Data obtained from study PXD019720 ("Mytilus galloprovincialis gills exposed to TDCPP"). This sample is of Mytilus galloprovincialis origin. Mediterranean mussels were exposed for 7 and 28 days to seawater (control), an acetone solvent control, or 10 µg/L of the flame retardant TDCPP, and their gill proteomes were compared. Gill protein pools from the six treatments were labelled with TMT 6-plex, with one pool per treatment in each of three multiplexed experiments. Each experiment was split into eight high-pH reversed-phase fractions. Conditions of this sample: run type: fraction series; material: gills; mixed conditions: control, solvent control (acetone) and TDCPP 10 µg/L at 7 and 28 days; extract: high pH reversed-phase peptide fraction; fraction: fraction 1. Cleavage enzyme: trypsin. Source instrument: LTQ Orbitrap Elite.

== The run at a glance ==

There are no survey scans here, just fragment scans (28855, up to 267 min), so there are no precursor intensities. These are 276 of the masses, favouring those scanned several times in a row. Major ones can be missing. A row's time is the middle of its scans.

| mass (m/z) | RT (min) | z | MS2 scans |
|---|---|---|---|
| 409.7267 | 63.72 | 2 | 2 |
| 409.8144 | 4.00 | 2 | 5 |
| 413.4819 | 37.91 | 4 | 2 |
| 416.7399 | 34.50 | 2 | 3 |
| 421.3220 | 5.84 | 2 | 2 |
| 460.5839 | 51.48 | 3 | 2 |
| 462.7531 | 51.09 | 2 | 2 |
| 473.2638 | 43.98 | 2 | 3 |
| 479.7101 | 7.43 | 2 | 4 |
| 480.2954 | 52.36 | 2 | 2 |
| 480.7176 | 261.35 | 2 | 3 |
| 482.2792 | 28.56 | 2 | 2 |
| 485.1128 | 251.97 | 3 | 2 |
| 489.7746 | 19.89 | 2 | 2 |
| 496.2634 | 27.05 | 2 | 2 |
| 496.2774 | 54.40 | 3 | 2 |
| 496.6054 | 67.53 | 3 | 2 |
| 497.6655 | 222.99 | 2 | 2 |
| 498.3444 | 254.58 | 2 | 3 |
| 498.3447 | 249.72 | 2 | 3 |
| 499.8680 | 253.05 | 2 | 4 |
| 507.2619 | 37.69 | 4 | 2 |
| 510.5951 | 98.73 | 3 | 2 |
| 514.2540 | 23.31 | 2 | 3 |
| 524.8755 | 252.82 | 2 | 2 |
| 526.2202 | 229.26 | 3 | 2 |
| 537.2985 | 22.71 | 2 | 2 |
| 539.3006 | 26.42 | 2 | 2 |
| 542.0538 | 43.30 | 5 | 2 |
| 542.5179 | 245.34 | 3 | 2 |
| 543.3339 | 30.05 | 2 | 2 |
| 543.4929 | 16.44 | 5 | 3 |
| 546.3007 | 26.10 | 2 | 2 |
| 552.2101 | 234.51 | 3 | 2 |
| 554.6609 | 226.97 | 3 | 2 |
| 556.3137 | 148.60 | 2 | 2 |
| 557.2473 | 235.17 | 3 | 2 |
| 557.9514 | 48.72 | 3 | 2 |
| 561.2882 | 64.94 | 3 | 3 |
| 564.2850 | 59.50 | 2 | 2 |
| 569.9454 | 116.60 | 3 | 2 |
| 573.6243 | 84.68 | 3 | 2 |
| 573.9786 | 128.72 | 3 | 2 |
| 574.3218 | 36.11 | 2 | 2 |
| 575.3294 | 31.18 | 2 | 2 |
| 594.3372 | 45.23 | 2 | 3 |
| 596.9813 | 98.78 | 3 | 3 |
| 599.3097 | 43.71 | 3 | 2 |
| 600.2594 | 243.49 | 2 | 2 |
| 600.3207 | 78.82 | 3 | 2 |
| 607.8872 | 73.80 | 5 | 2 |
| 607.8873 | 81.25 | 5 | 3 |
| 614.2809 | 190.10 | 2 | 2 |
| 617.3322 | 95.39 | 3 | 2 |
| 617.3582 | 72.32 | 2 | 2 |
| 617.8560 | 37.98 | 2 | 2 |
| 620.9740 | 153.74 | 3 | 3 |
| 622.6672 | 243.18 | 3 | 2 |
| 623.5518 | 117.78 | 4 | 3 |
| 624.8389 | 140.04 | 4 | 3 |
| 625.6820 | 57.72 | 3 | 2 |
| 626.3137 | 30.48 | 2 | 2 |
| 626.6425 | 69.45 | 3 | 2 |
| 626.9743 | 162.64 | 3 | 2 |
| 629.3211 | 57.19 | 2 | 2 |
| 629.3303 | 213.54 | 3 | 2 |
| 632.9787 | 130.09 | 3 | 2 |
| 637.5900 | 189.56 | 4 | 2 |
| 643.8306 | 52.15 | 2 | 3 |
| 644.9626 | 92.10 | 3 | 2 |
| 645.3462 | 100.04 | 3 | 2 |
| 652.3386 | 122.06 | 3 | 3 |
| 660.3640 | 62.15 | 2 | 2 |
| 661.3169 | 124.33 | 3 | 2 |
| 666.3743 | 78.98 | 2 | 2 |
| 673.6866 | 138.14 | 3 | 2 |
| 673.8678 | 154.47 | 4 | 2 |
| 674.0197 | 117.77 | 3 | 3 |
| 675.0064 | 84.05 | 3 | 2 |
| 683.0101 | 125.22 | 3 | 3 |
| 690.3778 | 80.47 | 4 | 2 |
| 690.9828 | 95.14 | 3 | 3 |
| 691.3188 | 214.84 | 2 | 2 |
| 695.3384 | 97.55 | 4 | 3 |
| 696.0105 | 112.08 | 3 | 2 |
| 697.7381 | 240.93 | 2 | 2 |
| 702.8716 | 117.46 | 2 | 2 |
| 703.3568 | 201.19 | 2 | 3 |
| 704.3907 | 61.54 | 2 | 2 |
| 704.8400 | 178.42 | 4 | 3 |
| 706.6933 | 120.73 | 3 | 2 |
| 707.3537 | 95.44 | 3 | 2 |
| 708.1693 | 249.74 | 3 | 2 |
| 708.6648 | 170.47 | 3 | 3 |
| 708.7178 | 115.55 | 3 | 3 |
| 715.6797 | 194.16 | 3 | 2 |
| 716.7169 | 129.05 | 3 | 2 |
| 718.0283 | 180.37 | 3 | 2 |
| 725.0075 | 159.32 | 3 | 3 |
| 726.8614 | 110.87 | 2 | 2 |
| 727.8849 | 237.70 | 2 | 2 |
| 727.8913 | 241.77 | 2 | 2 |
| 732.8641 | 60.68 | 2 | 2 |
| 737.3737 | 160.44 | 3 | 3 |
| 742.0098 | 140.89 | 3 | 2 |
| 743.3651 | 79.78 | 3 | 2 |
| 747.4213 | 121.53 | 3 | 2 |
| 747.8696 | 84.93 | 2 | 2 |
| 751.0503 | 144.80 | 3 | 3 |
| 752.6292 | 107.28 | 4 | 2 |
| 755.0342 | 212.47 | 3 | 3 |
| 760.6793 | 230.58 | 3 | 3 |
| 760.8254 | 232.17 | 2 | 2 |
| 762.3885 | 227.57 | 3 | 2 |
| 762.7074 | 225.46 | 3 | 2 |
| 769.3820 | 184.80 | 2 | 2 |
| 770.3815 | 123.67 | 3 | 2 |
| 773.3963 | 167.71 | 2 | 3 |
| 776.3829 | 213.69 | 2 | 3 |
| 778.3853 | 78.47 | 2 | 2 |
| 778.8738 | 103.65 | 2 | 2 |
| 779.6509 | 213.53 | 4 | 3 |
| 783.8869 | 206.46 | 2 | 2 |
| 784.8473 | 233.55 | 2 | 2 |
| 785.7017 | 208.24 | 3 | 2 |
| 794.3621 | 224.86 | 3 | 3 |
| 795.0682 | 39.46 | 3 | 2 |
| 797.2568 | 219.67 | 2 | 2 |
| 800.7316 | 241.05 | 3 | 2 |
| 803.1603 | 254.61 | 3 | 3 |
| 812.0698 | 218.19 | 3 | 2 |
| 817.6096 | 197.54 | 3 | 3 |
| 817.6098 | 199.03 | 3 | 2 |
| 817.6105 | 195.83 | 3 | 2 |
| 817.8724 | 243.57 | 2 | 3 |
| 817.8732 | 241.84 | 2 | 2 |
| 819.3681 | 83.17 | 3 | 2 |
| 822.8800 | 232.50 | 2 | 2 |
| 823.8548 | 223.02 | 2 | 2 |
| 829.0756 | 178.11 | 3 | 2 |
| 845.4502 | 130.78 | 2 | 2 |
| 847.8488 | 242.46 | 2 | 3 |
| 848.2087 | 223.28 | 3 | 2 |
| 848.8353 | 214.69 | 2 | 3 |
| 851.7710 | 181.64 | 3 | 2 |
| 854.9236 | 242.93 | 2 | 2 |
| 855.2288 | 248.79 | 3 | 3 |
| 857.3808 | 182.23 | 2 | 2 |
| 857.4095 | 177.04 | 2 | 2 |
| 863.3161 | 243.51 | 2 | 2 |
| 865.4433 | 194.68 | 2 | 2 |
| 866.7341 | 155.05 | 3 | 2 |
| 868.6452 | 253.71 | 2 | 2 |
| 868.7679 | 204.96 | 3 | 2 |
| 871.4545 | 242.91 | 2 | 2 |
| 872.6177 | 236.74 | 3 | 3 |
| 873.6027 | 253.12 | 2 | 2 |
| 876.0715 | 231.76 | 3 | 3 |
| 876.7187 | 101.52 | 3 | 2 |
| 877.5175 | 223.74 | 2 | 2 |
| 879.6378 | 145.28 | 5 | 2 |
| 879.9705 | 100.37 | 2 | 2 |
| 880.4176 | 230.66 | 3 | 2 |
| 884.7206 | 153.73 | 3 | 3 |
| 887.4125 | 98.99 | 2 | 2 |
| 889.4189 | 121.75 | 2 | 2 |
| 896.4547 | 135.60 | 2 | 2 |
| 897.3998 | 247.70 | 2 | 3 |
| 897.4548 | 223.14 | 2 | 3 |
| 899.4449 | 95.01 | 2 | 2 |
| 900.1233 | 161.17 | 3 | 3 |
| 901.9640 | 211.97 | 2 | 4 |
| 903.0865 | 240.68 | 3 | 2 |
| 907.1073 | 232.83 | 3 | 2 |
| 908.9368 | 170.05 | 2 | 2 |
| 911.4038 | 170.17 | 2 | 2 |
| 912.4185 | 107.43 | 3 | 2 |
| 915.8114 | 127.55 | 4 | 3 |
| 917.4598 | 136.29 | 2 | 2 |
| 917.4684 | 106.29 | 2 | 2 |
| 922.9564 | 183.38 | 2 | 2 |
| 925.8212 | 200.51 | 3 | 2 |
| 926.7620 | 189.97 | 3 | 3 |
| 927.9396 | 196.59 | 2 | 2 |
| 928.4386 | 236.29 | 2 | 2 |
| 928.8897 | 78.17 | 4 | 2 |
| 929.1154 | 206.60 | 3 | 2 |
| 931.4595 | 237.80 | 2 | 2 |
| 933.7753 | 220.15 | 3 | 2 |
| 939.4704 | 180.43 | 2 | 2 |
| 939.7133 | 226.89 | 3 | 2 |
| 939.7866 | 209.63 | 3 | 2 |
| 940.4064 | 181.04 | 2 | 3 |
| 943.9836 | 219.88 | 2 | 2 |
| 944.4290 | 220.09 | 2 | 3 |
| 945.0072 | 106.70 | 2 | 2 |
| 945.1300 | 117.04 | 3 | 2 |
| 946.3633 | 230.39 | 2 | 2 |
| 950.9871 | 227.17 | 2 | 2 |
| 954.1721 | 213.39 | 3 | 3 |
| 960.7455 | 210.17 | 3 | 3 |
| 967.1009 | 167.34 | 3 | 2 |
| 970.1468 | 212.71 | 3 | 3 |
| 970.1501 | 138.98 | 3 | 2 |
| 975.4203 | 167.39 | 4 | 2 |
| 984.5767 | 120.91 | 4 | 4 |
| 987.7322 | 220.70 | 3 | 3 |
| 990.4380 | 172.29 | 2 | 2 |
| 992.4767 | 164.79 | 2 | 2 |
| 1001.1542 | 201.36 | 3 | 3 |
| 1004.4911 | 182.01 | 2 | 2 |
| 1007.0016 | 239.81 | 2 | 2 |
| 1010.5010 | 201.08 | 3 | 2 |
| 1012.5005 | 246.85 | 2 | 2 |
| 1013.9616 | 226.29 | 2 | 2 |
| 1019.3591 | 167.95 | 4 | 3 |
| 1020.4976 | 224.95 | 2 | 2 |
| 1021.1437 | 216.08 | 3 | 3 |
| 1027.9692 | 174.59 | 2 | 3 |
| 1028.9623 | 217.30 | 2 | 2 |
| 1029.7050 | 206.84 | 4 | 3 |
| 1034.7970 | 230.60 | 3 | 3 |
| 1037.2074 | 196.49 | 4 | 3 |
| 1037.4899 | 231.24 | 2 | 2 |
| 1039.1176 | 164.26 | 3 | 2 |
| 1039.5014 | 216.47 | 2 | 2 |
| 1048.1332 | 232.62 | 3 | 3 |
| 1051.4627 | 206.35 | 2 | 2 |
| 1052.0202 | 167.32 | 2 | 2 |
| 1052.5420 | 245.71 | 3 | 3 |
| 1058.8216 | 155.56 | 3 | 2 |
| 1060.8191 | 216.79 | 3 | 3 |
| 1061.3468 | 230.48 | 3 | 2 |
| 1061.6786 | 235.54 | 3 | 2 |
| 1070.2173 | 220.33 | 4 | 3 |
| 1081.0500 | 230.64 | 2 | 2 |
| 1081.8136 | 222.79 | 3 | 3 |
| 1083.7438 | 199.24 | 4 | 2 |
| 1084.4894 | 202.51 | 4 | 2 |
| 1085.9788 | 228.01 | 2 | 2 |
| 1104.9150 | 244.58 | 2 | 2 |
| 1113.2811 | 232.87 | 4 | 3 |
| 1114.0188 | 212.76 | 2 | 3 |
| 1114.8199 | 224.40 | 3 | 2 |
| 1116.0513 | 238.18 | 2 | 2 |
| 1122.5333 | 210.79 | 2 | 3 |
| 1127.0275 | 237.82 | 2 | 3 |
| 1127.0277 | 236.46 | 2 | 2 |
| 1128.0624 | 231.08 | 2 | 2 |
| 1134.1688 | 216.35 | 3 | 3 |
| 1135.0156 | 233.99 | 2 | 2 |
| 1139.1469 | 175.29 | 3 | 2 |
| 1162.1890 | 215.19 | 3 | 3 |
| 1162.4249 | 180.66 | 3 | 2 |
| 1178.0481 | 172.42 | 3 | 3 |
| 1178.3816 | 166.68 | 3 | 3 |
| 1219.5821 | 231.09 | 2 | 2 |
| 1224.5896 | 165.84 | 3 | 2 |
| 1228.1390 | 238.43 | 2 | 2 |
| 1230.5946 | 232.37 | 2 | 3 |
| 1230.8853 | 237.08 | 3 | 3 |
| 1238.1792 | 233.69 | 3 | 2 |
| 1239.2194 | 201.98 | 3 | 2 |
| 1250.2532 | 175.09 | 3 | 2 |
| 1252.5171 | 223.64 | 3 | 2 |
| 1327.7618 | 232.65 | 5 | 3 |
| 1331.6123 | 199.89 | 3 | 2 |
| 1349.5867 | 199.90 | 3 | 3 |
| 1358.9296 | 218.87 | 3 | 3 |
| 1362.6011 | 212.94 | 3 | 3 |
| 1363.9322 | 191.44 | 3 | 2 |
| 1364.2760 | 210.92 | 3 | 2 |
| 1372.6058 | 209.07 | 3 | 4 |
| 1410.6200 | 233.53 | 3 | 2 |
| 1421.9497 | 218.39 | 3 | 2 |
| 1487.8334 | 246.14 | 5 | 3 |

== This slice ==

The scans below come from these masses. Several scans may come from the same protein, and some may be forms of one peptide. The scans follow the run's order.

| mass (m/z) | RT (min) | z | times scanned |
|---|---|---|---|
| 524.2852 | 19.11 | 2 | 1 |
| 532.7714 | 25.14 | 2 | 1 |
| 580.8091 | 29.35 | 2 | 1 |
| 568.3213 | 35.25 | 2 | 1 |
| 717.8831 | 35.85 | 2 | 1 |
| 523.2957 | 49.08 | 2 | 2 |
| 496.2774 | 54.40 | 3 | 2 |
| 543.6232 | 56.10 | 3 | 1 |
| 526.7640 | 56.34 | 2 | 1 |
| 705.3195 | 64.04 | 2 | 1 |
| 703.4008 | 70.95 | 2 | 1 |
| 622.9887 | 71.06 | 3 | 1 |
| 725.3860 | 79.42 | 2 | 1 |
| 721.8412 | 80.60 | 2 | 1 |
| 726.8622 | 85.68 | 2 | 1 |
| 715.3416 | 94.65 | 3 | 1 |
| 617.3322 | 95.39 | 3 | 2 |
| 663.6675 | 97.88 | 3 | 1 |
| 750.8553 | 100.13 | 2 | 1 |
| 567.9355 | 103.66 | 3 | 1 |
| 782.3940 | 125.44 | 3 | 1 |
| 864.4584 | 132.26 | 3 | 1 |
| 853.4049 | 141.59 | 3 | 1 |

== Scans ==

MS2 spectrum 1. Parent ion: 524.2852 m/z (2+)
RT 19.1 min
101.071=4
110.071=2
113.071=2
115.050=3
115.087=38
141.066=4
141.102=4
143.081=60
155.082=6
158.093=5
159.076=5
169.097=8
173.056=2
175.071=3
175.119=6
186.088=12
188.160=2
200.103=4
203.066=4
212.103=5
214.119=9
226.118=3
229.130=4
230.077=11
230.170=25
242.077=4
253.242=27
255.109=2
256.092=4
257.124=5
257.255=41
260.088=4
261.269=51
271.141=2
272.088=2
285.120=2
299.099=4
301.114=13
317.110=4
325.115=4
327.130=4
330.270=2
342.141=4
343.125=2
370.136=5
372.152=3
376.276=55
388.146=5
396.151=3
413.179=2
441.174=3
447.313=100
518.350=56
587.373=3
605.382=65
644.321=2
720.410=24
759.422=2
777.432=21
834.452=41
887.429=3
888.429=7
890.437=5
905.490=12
Hits:
1. AAAGGDSAAK(tmt): very strong
From: Uncharacterized protein (MGAL_10B073711, A0A8B6FF45)
Assigned peaks: [(115.050, "internal-GG"), (115.087, "a2"), (141.066, "internal-SA-H2O"), (143.081, "b2"), (159.076, "internal-SA"), (173.056, "internal-GD"), (175.071, "internal-DS-CO"), (186.088, "internal-AGG"), (200.103, "internal-AAG"), (203.066, "internal-DS"), (214.119, "b3"), (230.077, "internal-GGD"), (230.170, "intact tag"), (242.077, "internal-GDS-H2O"), (257.124, "internal-AAGG"), (260.088, "internal-GDS"), (271.141, "b4"), (301.114, "internal-AGGD"), (317.110, "internal-GGDS"), (376.276, "y1"), (447.313, "y2"), (518.350, "y3"), (587.373, "y4-H2O"), (605.382, "y4"), (720.410, "y5"), (759.422, "y6-H2O"), (777.432, "y6"), (834.452, "y7"), (905.490, "y8")]

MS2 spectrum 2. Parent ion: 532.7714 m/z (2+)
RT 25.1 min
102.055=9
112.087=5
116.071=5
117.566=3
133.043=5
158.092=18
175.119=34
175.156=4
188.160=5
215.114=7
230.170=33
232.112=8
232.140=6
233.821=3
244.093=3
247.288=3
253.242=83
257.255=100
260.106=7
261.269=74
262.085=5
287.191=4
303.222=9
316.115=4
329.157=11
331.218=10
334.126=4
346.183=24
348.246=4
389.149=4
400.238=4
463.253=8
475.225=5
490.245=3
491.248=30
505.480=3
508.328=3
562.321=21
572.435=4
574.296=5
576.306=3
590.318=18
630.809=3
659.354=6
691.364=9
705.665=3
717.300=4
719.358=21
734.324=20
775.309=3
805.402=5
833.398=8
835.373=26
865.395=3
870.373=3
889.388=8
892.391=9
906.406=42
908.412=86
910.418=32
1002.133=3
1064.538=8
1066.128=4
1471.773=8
Hits:
1. (tmt)-TC(cam)VENGR: very strong
From: Uncharacterized protein (MGAL_10B041002, A0A8B6F2W4)
Assigned peaks: [(102.055, "imm. E"), (112.087, "imm. R-NH3"), (133.043, "imm. C(cam)"), (158.092, "y1-NH3"), (175.119, "y1"), (215.114, "y2-NH3"), (230.170, "intact tag"), (232.140, "y2"), (303.222, "a1"), (329.157, "y3-NH3"), (331.218, "b1"), (346.183, "y3"), (389.149, "internal-C(cam)VE"), (463.253, "a2"), (475.225, "y4"), (491.248, "b2"), (562.321, "a3"), (574.296, "y5"), (590.318, "b3"), (691.364, "a4"), (717.300, "y6-NH3"), (719.358, "b4"), (734.324, "y6"), (805.402, "a5"), (833.398, "b5"), (1064.538, "prec")]

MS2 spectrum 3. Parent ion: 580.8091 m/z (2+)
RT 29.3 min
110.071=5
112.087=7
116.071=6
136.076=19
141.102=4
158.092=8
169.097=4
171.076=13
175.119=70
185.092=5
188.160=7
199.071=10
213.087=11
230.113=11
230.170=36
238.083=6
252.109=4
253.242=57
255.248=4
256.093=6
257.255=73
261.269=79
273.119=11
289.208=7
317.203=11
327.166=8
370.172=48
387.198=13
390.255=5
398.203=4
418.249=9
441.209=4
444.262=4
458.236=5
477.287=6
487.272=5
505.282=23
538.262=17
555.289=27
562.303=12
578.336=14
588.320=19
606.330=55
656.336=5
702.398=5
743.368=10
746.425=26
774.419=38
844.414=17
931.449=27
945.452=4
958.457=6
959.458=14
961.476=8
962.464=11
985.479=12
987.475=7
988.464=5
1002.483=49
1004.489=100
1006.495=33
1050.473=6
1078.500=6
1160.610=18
Hits:
1. (tmt)-STSTPAPDR: very strong
From: Uncharacterized protein (MGAL_10B072946, A0A8B6GGX9)
Assigned peaks: [(112.087, "imm. R-NH3"), (158.092, "y1-NH3"), (175.119, "y1"), (230.170, "intact tag"), (273.119, "y2-NH3"), (289.208, "a1"), (317.203, "b1"), (370.172, "y3-NH3"), (387.198, "y3"), (390.255, "a2"), (418.249, "b2"), (441.209, "y4-NH3"), (458.236, "y4"), (477.287, "a3"), (487.272, "b3-H2O"), (505.282, "b3"), (538.262, "y5-NH3"), (555.289, "y5"), (578.336, "a4"), (588.320, "b4-H2O"), (606.330, "b4"), (656.336, "y6"), (743.368, "y7"), (746.425, "a6"), (774.419, "b6"), (844.414, "y8"), (1160.610, "prec")]

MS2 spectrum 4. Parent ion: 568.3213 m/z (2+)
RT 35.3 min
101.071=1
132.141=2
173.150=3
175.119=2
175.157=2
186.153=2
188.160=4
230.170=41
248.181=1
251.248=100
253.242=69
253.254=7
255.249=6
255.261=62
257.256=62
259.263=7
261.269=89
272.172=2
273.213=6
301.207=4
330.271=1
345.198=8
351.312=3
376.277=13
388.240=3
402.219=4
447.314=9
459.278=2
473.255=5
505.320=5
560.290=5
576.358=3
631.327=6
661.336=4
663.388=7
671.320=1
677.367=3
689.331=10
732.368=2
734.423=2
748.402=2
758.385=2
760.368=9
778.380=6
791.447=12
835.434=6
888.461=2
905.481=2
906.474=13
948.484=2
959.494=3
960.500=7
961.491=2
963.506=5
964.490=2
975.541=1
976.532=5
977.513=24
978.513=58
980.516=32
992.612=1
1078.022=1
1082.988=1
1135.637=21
Hits:
1. (tmt)-DGASEAK(tmt): strong
From: Bleomycin hydrolase (MGAL_10B010777, A0A8B6HJ08)
Assigned peaks: [(230.170, "intact tag"), (345.198, "b1"), (376.277, "y1"), (402.219, "b2"), (447.314, "y2"), (473.255, "b3"), (560.290, "b4"), (576.358, "y3"), (661.336, "a5"), (663.388, "y4"), (671.320, "b5-H2O"), (689.331, "b5"), (734.423, "y5"), (760.368, "b6"), (791.447, "y6"), (1135.637, "prec")]

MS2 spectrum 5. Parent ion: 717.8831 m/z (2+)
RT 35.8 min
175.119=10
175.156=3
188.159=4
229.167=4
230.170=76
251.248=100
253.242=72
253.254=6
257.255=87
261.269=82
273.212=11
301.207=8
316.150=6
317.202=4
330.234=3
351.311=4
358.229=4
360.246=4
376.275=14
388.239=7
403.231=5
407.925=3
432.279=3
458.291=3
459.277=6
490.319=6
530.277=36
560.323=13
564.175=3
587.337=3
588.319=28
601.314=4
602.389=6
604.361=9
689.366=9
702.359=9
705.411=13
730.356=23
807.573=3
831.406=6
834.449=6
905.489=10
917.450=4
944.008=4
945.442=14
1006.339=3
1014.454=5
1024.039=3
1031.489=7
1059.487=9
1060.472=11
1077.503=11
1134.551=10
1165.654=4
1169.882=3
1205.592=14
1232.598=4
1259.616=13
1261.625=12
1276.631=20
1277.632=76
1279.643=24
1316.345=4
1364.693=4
Hits:
1. (tmt)-AGGDAETNNK(tmt): very strong
From: Lupus La protein (MGAL_10B084019, A0A8B6G660)
Assigned peaks: [(230.170, "intact tag"), (273.212, "a1"), (301.207, "b1"), (330.234, "a2"), (358.229, "b2"), (376.275, "y1"), (490.319, "y2"), (530.277, "b4"), (587.337, "y3-NH3"), (601.314, "b5"), (604.361, "y3"), (702.359, "a6"), (705.411, "y4"), (730.356, "b6"), (831.406, "b7"), (834.449, "y5"), (905.489, "y6"), (917.450, "a8"), (945.442, "b8"), (1031.489, "a9"), (1059.487, "b9"), (1134.551, "y9")]

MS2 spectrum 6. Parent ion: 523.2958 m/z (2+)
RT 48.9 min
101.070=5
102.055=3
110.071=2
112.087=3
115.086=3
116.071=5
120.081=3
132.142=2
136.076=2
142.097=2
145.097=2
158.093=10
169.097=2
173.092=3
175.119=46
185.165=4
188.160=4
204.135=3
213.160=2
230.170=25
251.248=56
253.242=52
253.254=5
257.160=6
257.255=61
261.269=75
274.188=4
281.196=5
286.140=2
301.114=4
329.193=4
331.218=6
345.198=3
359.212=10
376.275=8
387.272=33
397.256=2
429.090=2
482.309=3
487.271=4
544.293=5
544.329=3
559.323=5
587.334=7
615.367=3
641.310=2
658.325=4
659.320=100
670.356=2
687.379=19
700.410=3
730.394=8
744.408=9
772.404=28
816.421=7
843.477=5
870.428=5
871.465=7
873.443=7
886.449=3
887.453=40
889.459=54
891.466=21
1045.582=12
Hits:
1. (tmt)-EQGDLVR: very strong
From: Glycine--tRNA ligase (MGAL_10B063688, A0A8B6D126)
Assigned peaks: [(101.070, "imm. Q"), (102.055, "imm. E"), (112.087, "imm. R-NH3"), (158.093, "y1-NH3"), (175.119, "y1"), (230.170, "intact tag"), (257.160, "y2-NH3"), (274.188, "y2"), (286.140, "internal-GDL"), (301.114, "internal-QGD"), (331.218, "a1"), (359.212, "b1"), (387.272, "y3"), (487.271, "b2"), (544.293, "b3"), (559.323, "y5"), (641.310, "b4-H2O"), (659.320, "b4"), (670.356, "y6-NH3"), (687.379, "y6"), (744.408, "a5"), (772.404, "b5"), (843.477, "a6"), (871.465, "b6"), (1045.582, "prec")]

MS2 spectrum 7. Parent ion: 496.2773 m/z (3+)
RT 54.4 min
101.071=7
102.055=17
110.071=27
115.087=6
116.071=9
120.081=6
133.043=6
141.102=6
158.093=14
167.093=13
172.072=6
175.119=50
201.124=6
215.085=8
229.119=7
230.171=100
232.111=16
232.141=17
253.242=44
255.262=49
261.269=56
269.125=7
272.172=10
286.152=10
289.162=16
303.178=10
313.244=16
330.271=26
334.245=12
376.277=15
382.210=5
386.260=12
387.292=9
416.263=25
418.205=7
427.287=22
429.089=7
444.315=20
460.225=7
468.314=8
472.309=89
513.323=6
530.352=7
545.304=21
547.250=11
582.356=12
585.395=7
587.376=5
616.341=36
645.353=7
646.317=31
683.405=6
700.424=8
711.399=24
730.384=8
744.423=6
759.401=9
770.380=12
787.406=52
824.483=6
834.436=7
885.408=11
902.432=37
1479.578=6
Hits:
1. (tmt)-RVNEIVEENR: very strong
From: Coiled-coil-helix-coiled-coil-helix domain-containing protein 7 (MGAL_10B065794, A0A8B6EIN7)
Assigned peaks: [(102.055, "imm. E"), (158.093, "y1-NH3"), (175.119, "y1"), (230.171, "intact tag"), (289.162, "y2"), (418.205, "y3"), (468.314, "b2-NH3"), (547.250, "y4"), (582.356, "b3-NH3"), (646.317, "y5"), (711.399, "b4-NH3"), (759.401, "y6"), (824.483, "b5-NH3")]

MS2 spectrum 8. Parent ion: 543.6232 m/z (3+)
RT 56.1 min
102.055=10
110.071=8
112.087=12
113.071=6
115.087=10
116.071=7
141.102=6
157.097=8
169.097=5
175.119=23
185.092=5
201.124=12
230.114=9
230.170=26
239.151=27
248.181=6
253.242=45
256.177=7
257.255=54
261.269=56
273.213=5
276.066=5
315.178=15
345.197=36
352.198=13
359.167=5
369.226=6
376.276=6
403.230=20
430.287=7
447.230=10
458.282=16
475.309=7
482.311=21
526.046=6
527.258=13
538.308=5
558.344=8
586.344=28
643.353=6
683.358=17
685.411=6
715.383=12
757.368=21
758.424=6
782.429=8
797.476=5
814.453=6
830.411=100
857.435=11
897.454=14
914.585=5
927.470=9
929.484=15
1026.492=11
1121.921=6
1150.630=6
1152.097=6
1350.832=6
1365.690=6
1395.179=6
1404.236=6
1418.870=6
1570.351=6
Hits:
1. (tmt)-DLQEDVRPANSR: very strong
From: RRM domain-containing protein (MGAL_10B062529, A0A8B6EXY4)
Assigned peaks: [(102.055, "imm. E"), (112.087, "imm. R-NH3"), (175.119, "y1"), (230.170, "intact tag"), (345.197, "b1"), (359.167, "y3-NH3"), (430.287, "a2"), (447.230, "y4"), (458.282, "b2"), (527.258, "y5-NH3"), (558.344, "a3"), (586.344, "b3"), (683.358, "y6-NH3"), (715.383, "b4"), (782.429, "y7-NH3"), (830.411, "b5"), (897.454, "y8-NH3"), (929.484, "b6"), (1026.492, "y9-NH3")]

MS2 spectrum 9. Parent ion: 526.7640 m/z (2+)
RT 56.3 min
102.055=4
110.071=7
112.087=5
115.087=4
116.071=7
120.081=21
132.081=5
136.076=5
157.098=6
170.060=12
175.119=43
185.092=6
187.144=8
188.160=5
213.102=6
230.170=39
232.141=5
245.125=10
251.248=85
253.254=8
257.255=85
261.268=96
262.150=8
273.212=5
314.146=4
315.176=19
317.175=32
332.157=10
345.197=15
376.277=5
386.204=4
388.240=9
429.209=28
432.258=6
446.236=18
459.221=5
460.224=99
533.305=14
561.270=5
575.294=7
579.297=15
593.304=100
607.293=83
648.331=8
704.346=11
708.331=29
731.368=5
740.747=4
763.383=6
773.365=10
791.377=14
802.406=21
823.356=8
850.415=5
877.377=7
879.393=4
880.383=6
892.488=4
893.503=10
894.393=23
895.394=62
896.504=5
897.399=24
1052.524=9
Hits:
1. (tmt)-DDFPSSR: very strong
From: Heterogeneous nuclear ribonucleoprotein G (MGAL_10B022968, A0A8B6DM48)
Assigned peaks: [(112.087, "imm. R-NH3"), (120.081, "imm. F"), (157.098, "internal-PS-CO"), (175.119, "y1"), (185.092, "internal-PS"), (230.170, "intact tag"), (245.125, "y2-NH3"), (262.150, "y2"), (332.157, "y3-NH3"), (345.197, "b1"), (429.209, "y4-NH3"), (446.236, "y4"), (460.224, "b2"), (575.294, "y5-H2O"), (579.297, "a3"), (593.304, "y5"), (607.293, "b3"), (704.346, "b4"), (708.331, "y6"), (763.383, "a5"), (773.365, "b5-H2O"), (791.377, "b5"), (1052.524, "prec")]

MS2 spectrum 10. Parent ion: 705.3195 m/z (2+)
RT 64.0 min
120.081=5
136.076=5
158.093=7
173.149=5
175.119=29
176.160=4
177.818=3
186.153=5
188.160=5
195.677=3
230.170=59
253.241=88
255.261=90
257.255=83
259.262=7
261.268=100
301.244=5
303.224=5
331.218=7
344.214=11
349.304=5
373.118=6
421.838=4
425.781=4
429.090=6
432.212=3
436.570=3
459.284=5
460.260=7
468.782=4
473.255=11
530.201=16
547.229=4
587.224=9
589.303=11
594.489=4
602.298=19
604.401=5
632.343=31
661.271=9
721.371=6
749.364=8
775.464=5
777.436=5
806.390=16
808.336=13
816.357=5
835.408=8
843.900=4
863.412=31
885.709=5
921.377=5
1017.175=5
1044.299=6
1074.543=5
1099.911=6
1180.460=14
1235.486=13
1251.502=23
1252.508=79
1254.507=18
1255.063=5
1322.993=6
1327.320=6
Hits:
1. (tmt)-NEEFGGPC(cam)DR: very strong
From: Fibulin-1 (MGAL_10B031799, A0A8B6GX54)
Assigned peaks: [(120.081, "imm. F"), (158.093, "y1-NH3"), (175.119, "y1"), (230.170, "intact tag"), (344.214, "b1"), (473.255, "b2"), (530.201, "y4-NH3"), (547.229, "y4"), (587.224, "y5-NH3"), (602.298, "b3"), (661.271, "y6"), (721.371, "a4"), (749.364, "b4"), (806.390, "b5"), (808.336, "y7"), (863.412, "b6")]

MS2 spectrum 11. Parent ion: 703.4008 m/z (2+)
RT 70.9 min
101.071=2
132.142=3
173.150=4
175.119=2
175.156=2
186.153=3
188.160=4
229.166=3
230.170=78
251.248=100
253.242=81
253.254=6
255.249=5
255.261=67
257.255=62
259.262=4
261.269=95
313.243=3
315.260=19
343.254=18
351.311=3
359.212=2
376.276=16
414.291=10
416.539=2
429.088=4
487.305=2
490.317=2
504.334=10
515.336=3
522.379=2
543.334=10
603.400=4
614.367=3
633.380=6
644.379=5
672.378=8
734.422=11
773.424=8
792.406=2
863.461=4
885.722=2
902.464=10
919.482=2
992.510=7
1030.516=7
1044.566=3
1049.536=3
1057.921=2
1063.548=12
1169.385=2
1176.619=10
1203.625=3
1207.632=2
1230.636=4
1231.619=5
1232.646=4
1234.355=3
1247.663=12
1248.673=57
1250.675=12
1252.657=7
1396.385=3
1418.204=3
Hits:
1. (tmt)-IAEETEQK(tmt): very strong
From: Dynein axonemal heavy chain 7 (MGAL_10B016039, A0A8B6FCI2)
Assigned peaks: [(101.071, "imm. Q"), (230.170, "intact tag"), (315.260, "a1"), (343.254, "b1"), (376.276, "y1"), (414.291, "b2"), (487.305, "y2-NH3"), (504.334, "y2"), (515.336, "a3"), (543.334, "b3"), (633.380, "y3"), (644.379, "a4"), (672.378, "b4"), (734.422, "y4"), (773.424, "b5"), (863.461, "y5"), (902.464, "b6"), (992.510, "y6"), (1030.516, "b7"), (1063.548, "y7")]

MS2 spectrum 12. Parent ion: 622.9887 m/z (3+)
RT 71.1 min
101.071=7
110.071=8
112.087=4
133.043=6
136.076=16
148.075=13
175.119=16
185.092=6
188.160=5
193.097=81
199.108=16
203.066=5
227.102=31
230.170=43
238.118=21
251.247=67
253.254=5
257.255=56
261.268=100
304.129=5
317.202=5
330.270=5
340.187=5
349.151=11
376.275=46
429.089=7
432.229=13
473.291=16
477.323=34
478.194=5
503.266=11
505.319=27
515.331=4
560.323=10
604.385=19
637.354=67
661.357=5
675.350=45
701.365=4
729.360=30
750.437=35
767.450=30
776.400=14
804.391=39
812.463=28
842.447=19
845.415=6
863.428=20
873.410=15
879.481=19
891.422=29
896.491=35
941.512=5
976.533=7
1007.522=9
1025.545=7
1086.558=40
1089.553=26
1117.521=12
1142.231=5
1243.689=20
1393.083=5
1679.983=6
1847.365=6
Hits:
1. DK(tmt)SDESPEIC(cam)TK(tmt): very strong
From: Uncharacterized protein (MGAL_10B015990, A0A8B6BZF5)
Assigned peaks: [(133.043, "imm. C(cam)"), (230.170, "intact tag"), (340.187, "internal-PEI"), (376.275, "y1"), (473.291, "b2"), (477.323, "y2"), (560.323, "b3"), (637.354, "y3"), (675.350, "b4"), (750.437, "y4"), (776.400, "a5"), (804.391, "b5"), (863.428, "a6"), (873.410, "b6-H2O"), (879.481, "y5"), (891.422, "b6"), (976.533, "y6"), (1117.521, "b8")]

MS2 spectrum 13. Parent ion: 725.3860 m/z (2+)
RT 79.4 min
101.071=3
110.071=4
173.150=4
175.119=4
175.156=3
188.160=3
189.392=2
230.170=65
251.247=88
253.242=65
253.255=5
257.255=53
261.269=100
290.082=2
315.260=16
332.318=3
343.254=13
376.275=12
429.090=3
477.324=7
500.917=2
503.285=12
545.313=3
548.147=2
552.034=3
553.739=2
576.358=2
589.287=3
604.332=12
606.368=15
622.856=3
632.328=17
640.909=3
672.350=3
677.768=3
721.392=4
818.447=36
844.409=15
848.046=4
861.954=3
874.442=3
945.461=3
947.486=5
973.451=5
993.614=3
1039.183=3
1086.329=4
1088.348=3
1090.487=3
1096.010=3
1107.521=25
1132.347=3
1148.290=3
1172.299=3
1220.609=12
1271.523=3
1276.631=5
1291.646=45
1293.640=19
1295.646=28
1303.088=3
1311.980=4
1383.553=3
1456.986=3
Hits:
1. (tmt)-IC(cam)EPDETK(tmt): very strong
From: Uncharacterized protein (MGAL_10B015990, A0A8B6BZF5)
Assigned peaks: [(230.170, "intact tag"), (315.260, "a1"), (343.254, "b1"), (376.275, "y1"), (477.324, "y2"), (503.285, "b2"), (604.332, "a3"), (606.368, "y3"), (632.328, "b3"), (721.392, "y4"), (818.447, "y5"), (844.409, "b5"), (945.461, "a6"), (947.486, "y6"), (973.451, "b6"), (1090.487, "y7-NH3"), (1107.521, "y7")]

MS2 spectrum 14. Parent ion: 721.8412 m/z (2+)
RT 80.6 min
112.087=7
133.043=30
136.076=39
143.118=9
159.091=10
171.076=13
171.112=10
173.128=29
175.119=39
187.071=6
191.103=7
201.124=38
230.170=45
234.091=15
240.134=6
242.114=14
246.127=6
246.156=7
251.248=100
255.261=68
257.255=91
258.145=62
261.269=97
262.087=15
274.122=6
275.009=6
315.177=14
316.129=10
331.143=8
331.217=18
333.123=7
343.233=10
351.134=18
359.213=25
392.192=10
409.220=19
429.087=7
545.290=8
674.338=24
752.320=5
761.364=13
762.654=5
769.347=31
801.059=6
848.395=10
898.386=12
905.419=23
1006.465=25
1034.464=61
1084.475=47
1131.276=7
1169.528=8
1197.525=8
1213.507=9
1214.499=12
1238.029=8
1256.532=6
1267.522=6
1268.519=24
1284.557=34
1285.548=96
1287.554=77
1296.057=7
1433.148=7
Hits:
1. (tmt)-EWESSGEYAR: very strong
From: Intraflagellar transport protein 172 (MGAL_10B000376, A0A8B6GRL5)
Assigned peaks: [(112.087, "imm. R-NH3"), (136.076, "imm. Y"), (159.091, "imm. W"), (175.119, "y1"), (230.170, "intact tag"), (246.156, "y2"), (331.217, "a1"), (359.213, "b1"), (392.192, "y3-NH3"), (409.220, "y3"), (545.290, "b2"), (674.338, "b3"), (752.320, "y7-NH3"), (761.364, "b4"), (769.347, "y7"), (848.395, "b5"), (898.386, "y8"), (905.419, "b6"), (1006.465, "a7"), (1034.464, "b7"), (1084.475, "y9"), (1169.528, "a8"), (1197.525, "b8")]

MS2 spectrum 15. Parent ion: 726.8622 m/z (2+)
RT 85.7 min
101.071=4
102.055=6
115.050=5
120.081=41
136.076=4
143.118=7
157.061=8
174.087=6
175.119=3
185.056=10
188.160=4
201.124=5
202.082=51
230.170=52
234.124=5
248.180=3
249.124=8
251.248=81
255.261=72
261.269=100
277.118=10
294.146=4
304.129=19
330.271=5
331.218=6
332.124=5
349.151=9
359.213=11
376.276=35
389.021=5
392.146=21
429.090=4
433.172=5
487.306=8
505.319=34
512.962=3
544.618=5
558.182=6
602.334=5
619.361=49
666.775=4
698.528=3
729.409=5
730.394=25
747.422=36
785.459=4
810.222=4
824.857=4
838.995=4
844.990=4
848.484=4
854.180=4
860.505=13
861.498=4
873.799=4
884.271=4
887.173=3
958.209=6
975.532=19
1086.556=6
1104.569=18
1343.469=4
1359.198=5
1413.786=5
Hits:
1. SNFEDLQNEK(tmt): very strong
From: Sperm microtubule inner protein 1 C-terminal domain-containing protein (MGAL_10B024071, A0A8B6G6D6)
Assigned peaks: [(101.071, "imm. Q"), (102.055, "imm. E"), (120.081, "imm. F"), (174.087, "a2"), (185.056, "b2-NH3"), (202.082, "b2"), (230.170, "intact tag"), (249.124, "internal-FE-CO"), (277.118, "internal-FE"), (332.124, "b3-NH3"), (349.151, "b3"), (376.276, "y1"), (392.146, "internal-FED"), (487.306, "y2-H2O"), (505.319, "y2"), (602.334, "y3-NH3"), (619.361, "y3"), (729.409, "y4-H2O"), (730.394, "y4-NH3"), (747.422, "y4"), (860.505, "y5"), (975.532, "y6"), (1086.556, "y7-H2O"), (1104.569, "y7")]

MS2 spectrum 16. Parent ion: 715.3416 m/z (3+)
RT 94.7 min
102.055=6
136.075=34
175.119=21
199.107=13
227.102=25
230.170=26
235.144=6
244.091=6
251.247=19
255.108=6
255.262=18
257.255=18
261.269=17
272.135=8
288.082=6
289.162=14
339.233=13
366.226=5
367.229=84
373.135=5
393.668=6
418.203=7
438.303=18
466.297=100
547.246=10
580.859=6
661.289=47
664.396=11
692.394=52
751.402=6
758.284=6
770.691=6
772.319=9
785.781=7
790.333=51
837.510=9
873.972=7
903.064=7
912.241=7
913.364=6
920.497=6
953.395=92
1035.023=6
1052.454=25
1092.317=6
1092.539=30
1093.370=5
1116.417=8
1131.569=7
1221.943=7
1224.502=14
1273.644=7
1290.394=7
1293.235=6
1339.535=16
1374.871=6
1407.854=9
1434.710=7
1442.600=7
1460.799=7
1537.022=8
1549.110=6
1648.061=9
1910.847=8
Hits:
1. (tmt)-HVPEIDGDVYENEENR: very strong
From: thiopurine S-methyltransferase (MGAL_10B062599, A0A8B6DL36)
Assigned peaks: [(102.055, "imm. E"), (136.075, "imm. Y"), (175.119, "y1"), (199.107, "internal-PE-CO"), (227.102, "internal-PE"), (230.170, "intact tag"), (244.091, "internal-EN"), (272.135, "y2-NH3"), (288.082, "internal-DGD"), (289.162, "y2"), (339.233, "a1"), (367.229, "b1"), (373.135, "internal-ENE"), (418.203, "y3"), (438.303, "a2"), (466.297, "b2"), (547.246, "y4"), (661.289, "y5"), (664.396, "a4"), (692.394, "b4"), (772.319, "y6-H2O"), (790.333, "y6"), (920.497, "b6"), (953.395, "y7"), (1052.454, "y8"), (1224.502, "y10"), (1339.535, "y11")]

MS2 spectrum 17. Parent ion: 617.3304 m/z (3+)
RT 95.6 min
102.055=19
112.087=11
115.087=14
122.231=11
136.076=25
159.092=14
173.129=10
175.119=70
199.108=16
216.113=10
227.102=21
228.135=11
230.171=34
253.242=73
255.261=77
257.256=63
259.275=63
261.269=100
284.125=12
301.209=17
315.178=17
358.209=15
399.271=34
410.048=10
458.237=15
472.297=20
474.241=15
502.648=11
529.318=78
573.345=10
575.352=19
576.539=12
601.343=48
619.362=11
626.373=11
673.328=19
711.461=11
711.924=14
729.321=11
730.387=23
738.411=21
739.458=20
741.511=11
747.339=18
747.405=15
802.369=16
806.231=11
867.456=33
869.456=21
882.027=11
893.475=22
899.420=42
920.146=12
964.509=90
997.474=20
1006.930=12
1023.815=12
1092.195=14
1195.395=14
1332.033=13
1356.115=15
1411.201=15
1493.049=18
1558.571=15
Hits:
1. (tmt)-AVEPLNPPEGSAPGER at M+1: very strong
From: Tyrosine--tRNA ligase (MGAL_10B057028, A0A8B6CQ86)
Assigned peaks: [(102.055, "imm. E"), (112.087, "imm. R-NH3"), (175.119, "y1"), (230.171, "intact tag"), (301.209, "b1"), (458.237, "y4"), (529.318, "b3"), (626.373, "b4"), (673.328, "y7"), (711.461, "a5"), (739.458, "b5"), (802.369, "y8"), (899.420, "y9")]

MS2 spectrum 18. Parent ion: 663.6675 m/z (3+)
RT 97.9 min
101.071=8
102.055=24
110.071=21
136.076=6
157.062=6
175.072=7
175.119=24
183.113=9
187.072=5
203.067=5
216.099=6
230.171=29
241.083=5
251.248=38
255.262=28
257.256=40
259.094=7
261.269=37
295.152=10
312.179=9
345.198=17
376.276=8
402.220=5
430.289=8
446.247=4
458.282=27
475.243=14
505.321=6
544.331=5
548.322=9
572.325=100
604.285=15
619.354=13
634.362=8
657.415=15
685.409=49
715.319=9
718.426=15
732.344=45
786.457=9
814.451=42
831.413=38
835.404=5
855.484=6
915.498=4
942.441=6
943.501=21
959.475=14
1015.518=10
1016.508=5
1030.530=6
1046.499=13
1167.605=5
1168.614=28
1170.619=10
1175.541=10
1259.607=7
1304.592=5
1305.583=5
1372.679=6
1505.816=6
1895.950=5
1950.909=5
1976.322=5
Hits:
1. (tmt)-DLNLEESQVQEYHR: very strong
From: Structural maintenance of chromosomes protein (MGAL_10B028162, A0A8B6FDQ4)
Assigned peaks: [(101.071, "imm. Q"), (102.055, "imm. E"), (110.071, "imm. H"), (136.076, "imm. Y"), (175.119, "y1"), (216.099, "internal-SQ"), (230.171, "intact tag"), (241.083, "internal-EE-H2O"), (259.094, "internal-EE"), (295.152, "y2-NH3"), (312.179, "y2"), (345.198, "b1"), (430.289, "a2"), (458.282, "b2"), (475.243, "y3"), (544.331, "a3"), (572.325, "b3"), (604.285, "y4"), (657.415, "a4"), (685.409, "b4"), (715.319, "y5-NH3"), (732.344, "y5"), (786.457, "a5"), (814.451, "b5"), (831.413, "y6"), (915.498, "a6"), (942.441, "y7-NH3"), (943.501, "b6"), (959.475, "y7"), (1030.530, "b7"), (1046.499, "y8"), (1175.541, "y9"), (1304.592, "y10")]

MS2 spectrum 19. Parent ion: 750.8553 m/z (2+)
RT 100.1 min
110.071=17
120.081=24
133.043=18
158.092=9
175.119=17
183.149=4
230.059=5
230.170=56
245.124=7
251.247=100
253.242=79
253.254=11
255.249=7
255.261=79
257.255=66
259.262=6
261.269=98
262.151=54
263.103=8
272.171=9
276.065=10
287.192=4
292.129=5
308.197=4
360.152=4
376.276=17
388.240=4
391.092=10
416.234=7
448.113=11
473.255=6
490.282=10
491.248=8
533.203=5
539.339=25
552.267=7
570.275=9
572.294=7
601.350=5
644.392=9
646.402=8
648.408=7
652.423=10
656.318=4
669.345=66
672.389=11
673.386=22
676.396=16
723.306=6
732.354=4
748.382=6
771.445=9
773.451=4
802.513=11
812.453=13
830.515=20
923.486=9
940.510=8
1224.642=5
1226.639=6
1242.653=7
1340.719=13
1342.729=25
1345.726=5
Hits:
1. C(cam)DDGIQC(cam)IYK(tmt): strong
From: Uncharacterized protein (MGAL_10B015990, A0A8B6BZF5)
Assigned peaks: [(133.043, "a1"), (230.170, "intact tag"), (276.065, "b2"), (376.276, "y1"), (391.092, "b3"), (448.113, "b4"), (539.339, "y2"), (652.423, "y3"), (812.453, "y4"), (923.486, "y5-NH3"), (940.510, "y5")]

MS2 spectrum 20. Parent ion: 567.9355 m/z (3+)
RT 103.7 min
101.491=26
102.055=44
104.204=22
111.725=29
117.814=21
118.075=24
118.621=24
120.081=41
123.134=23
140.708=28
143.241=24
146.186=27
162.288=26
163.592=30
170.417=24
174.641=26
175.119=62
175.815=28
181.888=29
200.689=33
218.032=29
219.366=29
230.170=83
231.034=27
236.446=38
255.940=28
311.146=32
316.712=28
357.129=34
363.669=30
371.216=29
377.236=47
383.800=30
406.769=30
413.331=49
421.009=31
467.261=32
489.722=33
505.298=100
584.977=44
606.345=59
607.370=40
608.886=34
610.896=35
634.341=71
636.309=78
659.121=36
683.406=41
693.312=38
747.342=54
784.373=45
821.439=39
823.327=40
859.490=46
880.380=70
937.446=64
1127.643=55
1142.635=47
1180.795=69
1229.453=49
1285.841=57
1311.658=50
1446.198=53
Hits:
1. (tmt)-FQETSDEFENAR: very strong
From: Structural maintenance of chromosomes protein (MGAL_10B028162, A0A8B6FDQ4)
Assigned peaks: [(102.055, "imm. E"), (120.081, "imm. F"), (175.119, "y1"), (230.170, "intact tag"), (377.236, "b1"), (505.298, "b2"), (606.345, "a3"), (634.341, "b3"), (636.309, "y5"), (747.342, "y6-H2O"), (880.380, "y7"), (937.446, "b6")]

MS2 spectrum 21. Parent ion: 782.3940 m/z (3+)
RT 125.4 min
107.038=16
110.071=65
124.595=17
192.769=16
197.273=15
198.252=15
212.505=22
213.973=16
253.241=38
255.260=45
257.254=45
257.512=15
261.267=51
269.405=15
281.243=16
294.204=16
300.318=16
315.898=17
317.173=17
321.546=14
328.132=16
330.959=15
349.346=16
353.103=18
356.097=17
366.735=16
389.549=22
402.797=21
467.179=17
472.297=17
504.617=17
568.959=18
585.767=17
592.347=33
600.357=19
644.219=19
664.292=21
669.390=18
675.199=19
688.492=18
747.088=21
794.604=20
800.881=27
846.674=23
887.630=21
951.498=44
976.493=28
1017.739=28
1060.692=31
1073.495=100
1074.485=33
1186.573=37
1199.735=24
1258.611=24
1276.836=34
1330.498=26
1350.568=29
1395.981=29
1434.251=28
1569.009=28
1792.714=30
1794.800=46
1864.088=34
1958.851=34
Hits:
1. (tmt)-LEQENDDLAHEMVESK(tmt): weak
From: Rab GTPase-activating protein 1 (MGAL_10B067395, A0A8B6G0U1), if the peptide is right
Assigned peaks: [(110.071, "imm. H"), (472.297, "b2"), (592.347, "y3"), (600.357, "b3"), (951.498, "y6"), (1073.495, "b7"), (1186.573, "b8")]

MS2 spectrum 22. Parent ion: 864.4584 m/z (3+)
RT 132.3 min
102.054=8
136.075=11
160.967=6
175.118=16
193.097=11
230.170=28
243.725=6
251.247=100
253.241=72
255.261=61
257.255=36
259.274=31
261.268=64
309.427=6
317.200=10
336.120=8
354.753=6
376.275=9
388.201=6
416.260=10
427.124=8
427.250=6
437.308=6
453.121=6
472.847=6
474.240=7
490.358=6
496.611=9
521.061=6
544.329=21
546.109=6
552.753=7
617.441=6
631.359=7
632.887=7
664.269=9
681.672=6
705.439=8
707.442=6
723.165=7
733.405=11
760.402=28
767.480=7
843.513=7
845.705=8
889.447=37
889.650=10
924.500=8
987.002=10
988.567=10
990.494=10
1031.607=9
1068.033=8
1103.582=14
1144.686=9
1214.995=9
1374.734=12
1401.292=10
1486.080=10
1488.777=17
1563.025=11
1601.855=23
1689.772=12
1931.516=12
Hits:
1. (tmt)-SQVSEETLNDDIEK(tmt)EIQR: very strong
From: Uncharacterized protein (AM593_10216, A0A3L5TRB3)
Assigned peaks: [(102.054, "imm. E"), (175.118, "y1"), (230.170, "intact tag"), (317.200, "b1"), (416.260, "y3"), (427.250, "b2-H2O"), (544.329, "b3"), (631.359, "b4"), (760.402, "b5"), (889.447, "b6"), (990.494, "b7"), (1031.607, "y6"), (1103.582, "b8"), (1144.686, "y7"), (1374.734, "y9"), (1488.777, "y10"), (1601.855, "y11"), (1689.772, "b13")]

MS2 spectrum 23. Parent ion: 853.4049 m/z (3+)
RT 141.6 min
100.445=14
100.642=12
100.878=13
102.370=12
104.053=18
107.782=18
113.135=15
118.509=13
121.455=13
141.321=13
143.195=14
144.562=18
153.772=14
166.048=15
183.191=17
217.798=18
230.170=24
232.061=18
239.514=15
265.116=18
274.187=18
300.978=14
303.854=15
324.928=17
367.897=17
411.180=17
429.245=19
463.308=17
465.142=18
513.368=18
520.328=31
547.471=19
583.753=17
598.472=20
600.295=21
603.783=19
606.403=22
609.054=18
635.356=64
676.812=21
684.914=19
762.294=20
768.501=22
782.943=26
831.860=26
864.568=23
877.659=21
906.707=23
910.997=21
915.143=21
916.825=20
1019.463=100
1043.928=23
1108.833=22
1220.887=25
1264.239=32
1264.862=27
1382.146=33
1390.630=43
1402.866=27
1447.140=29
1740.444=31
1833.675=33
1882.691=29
Hits:
1. (tmt)-C(cam)VETGEGGLEEMSDSLN(deam)GSK(tmt): very weak
From: Drebrin-like protein (MGAL_10B017490, A0A8B6H197), if the peptide is right
Assigned peaks: [(104.053, "imm. M"), (230.170, "intact tag"), (463.308, "y2"), (520.328, "y3"), (600.295, "b3-H2O"), (635.356, "y4"), (1019.463, "b8"), (1390.630, "b11")]

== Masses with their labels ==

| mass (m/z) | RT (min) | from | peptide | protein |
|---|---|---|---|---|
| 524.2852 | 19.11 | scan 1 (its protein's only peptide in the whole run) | AAAGGDSAAK(tmt) | Uncharacterized protein (A0A8B6FF45) (rests on one peptide) |
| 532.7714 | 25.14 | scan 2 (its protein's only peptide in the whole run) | (tmt)-TC(cam)VENGR | Uncharacterized protein (A0A8B6F2W4) (rests on one peptide) |
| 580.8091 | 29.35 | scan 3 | (tmt)-STSTPAPDR | Uncharacterized protein (A0A8B6GGX9) |
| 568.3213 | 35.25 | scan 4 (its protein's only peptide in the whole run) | (tmt)-DGASEAK(tmt) | Bleomycin hydrolase (A0A8B6HJ08) (rests on one peptide) |
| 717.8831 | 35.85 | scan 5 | (tmt)-AGGDAETNNK(tmt) | Lupus La protein (A0A8B6G660) |
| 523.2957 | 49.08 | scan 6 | (tmt)-EQGDLVR | Glycine--tRNA ligase (A0A8B6D126) |
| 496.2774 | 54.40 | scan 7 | (tmt)-RVNEIVEENR | Coiled-coil-helix-coiled-coil-helix domain-containing protein 7 (A0A8B6EIN7) |
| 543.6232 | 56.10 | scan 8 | (tmt)-DLQEDVRPANSR | RRM domain-containing protein (A0A8B6EXY4) |
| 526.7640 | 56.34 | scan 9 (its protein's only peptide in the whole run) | (tmt)-DDFPSSR | Heterogeneous nuclear ribonucleoprotein G (A0A8B6DM48) (rests on one peptide) |
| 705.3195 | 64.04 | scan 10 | (tmt)-NEEFGGPC(cam)DR | Fibulin-1 (A0A8B6GX54) |
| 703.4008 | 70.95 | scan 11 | (tmt)-IAEETEQK(tmt) | Dynein axonemal heavy chain 7 (A0A8B6FCI2) |
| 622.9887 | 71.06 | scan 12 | DK(tmt)SDESPEIC(cam)TK(tmt) | Uncharacterized protein (A0A8B6BZF5) |
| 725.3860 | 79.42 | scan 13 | (tmt)-IC(cam)EPDETK(tmt) | Uncharacterized protein (A0A8B6BZF5) |
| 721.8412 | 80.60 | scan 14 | (tmt)-EWESSGEYAR | Intraflagellar transport protein 172 (A0A8B6GRL5) |
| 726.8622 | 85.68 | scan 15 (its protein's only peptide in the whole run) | SNFEDLQNEK(tmt) | Sperm microtubule inner protein 1 C-terminal domain-containing protein (A0A8B6G6D6) (rests on one peptide) |
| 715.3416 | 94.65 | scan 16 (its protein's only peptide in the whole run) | (tmt)-HVPEIDGDVYENEENR | thiopurine S-methyltransferase (A0A8B6DL36) (rests on one peptide) |
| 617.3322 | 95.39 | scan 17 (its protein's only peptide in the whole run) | (tmt)-AVEPLNPPEGSAPGER at M+1 | Tyrosine--tRNA ligase (A0A8B6CQ86) (rests on one peptide) |
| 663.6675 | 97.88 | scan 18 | (tmt)-DLNLEESQVQEYHR | Structural maintenance of chromosomes protein (A0A8B6FDQ4) |
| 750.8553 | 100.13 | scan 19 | C(cam)DDGIQC(cam)IYK(tmt) | Uncharacterized protein (A0A8B6BZF5) |
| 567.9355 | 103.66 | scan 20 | (tmt)-FQETSDEFENAR | Structural maintenance of chromosomes protein (A0A8B6FDQ4) |
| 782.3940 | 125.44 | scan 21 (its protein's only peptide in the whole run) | (tmt)-LEQENDDLAHEMVESK(tmt) (only a guess) | Rab GTPase-activating protein 1 (A0A8B6G0U1), if the peptide is right (rests on one peptide) |
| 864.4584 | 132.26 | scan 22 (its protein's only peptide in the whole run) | (tmt)-SQVSEETLNDDIEK(tmt)EIQR | Uncharacterized protein (A0A3L5TRB3) (rests on one peptide) |
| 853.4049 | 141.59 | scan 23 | (tmt)-C(cam)VETGEGGLEEMSDSLN(deam)GSK(tmt) (only a guess) | Drebrin-like protein (A0A8B6H197), if the peptide is right |

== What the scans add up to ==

- Scans 12, 13 and 19: 3 peptides of Uncharacterized protein (MGAL_10B015990, A0A8B6BZF5). These scans cover residues 53-62, 87-94 and 374-385 of its 441 residues.
- Scans 18 and 20: 2 peptides of Structural maintenance of chromosomes protein (MGAL_10B028162, A0A8B6FDQ4). These scans cover residues 366-379 and 1048-1059 of its 1248 residues.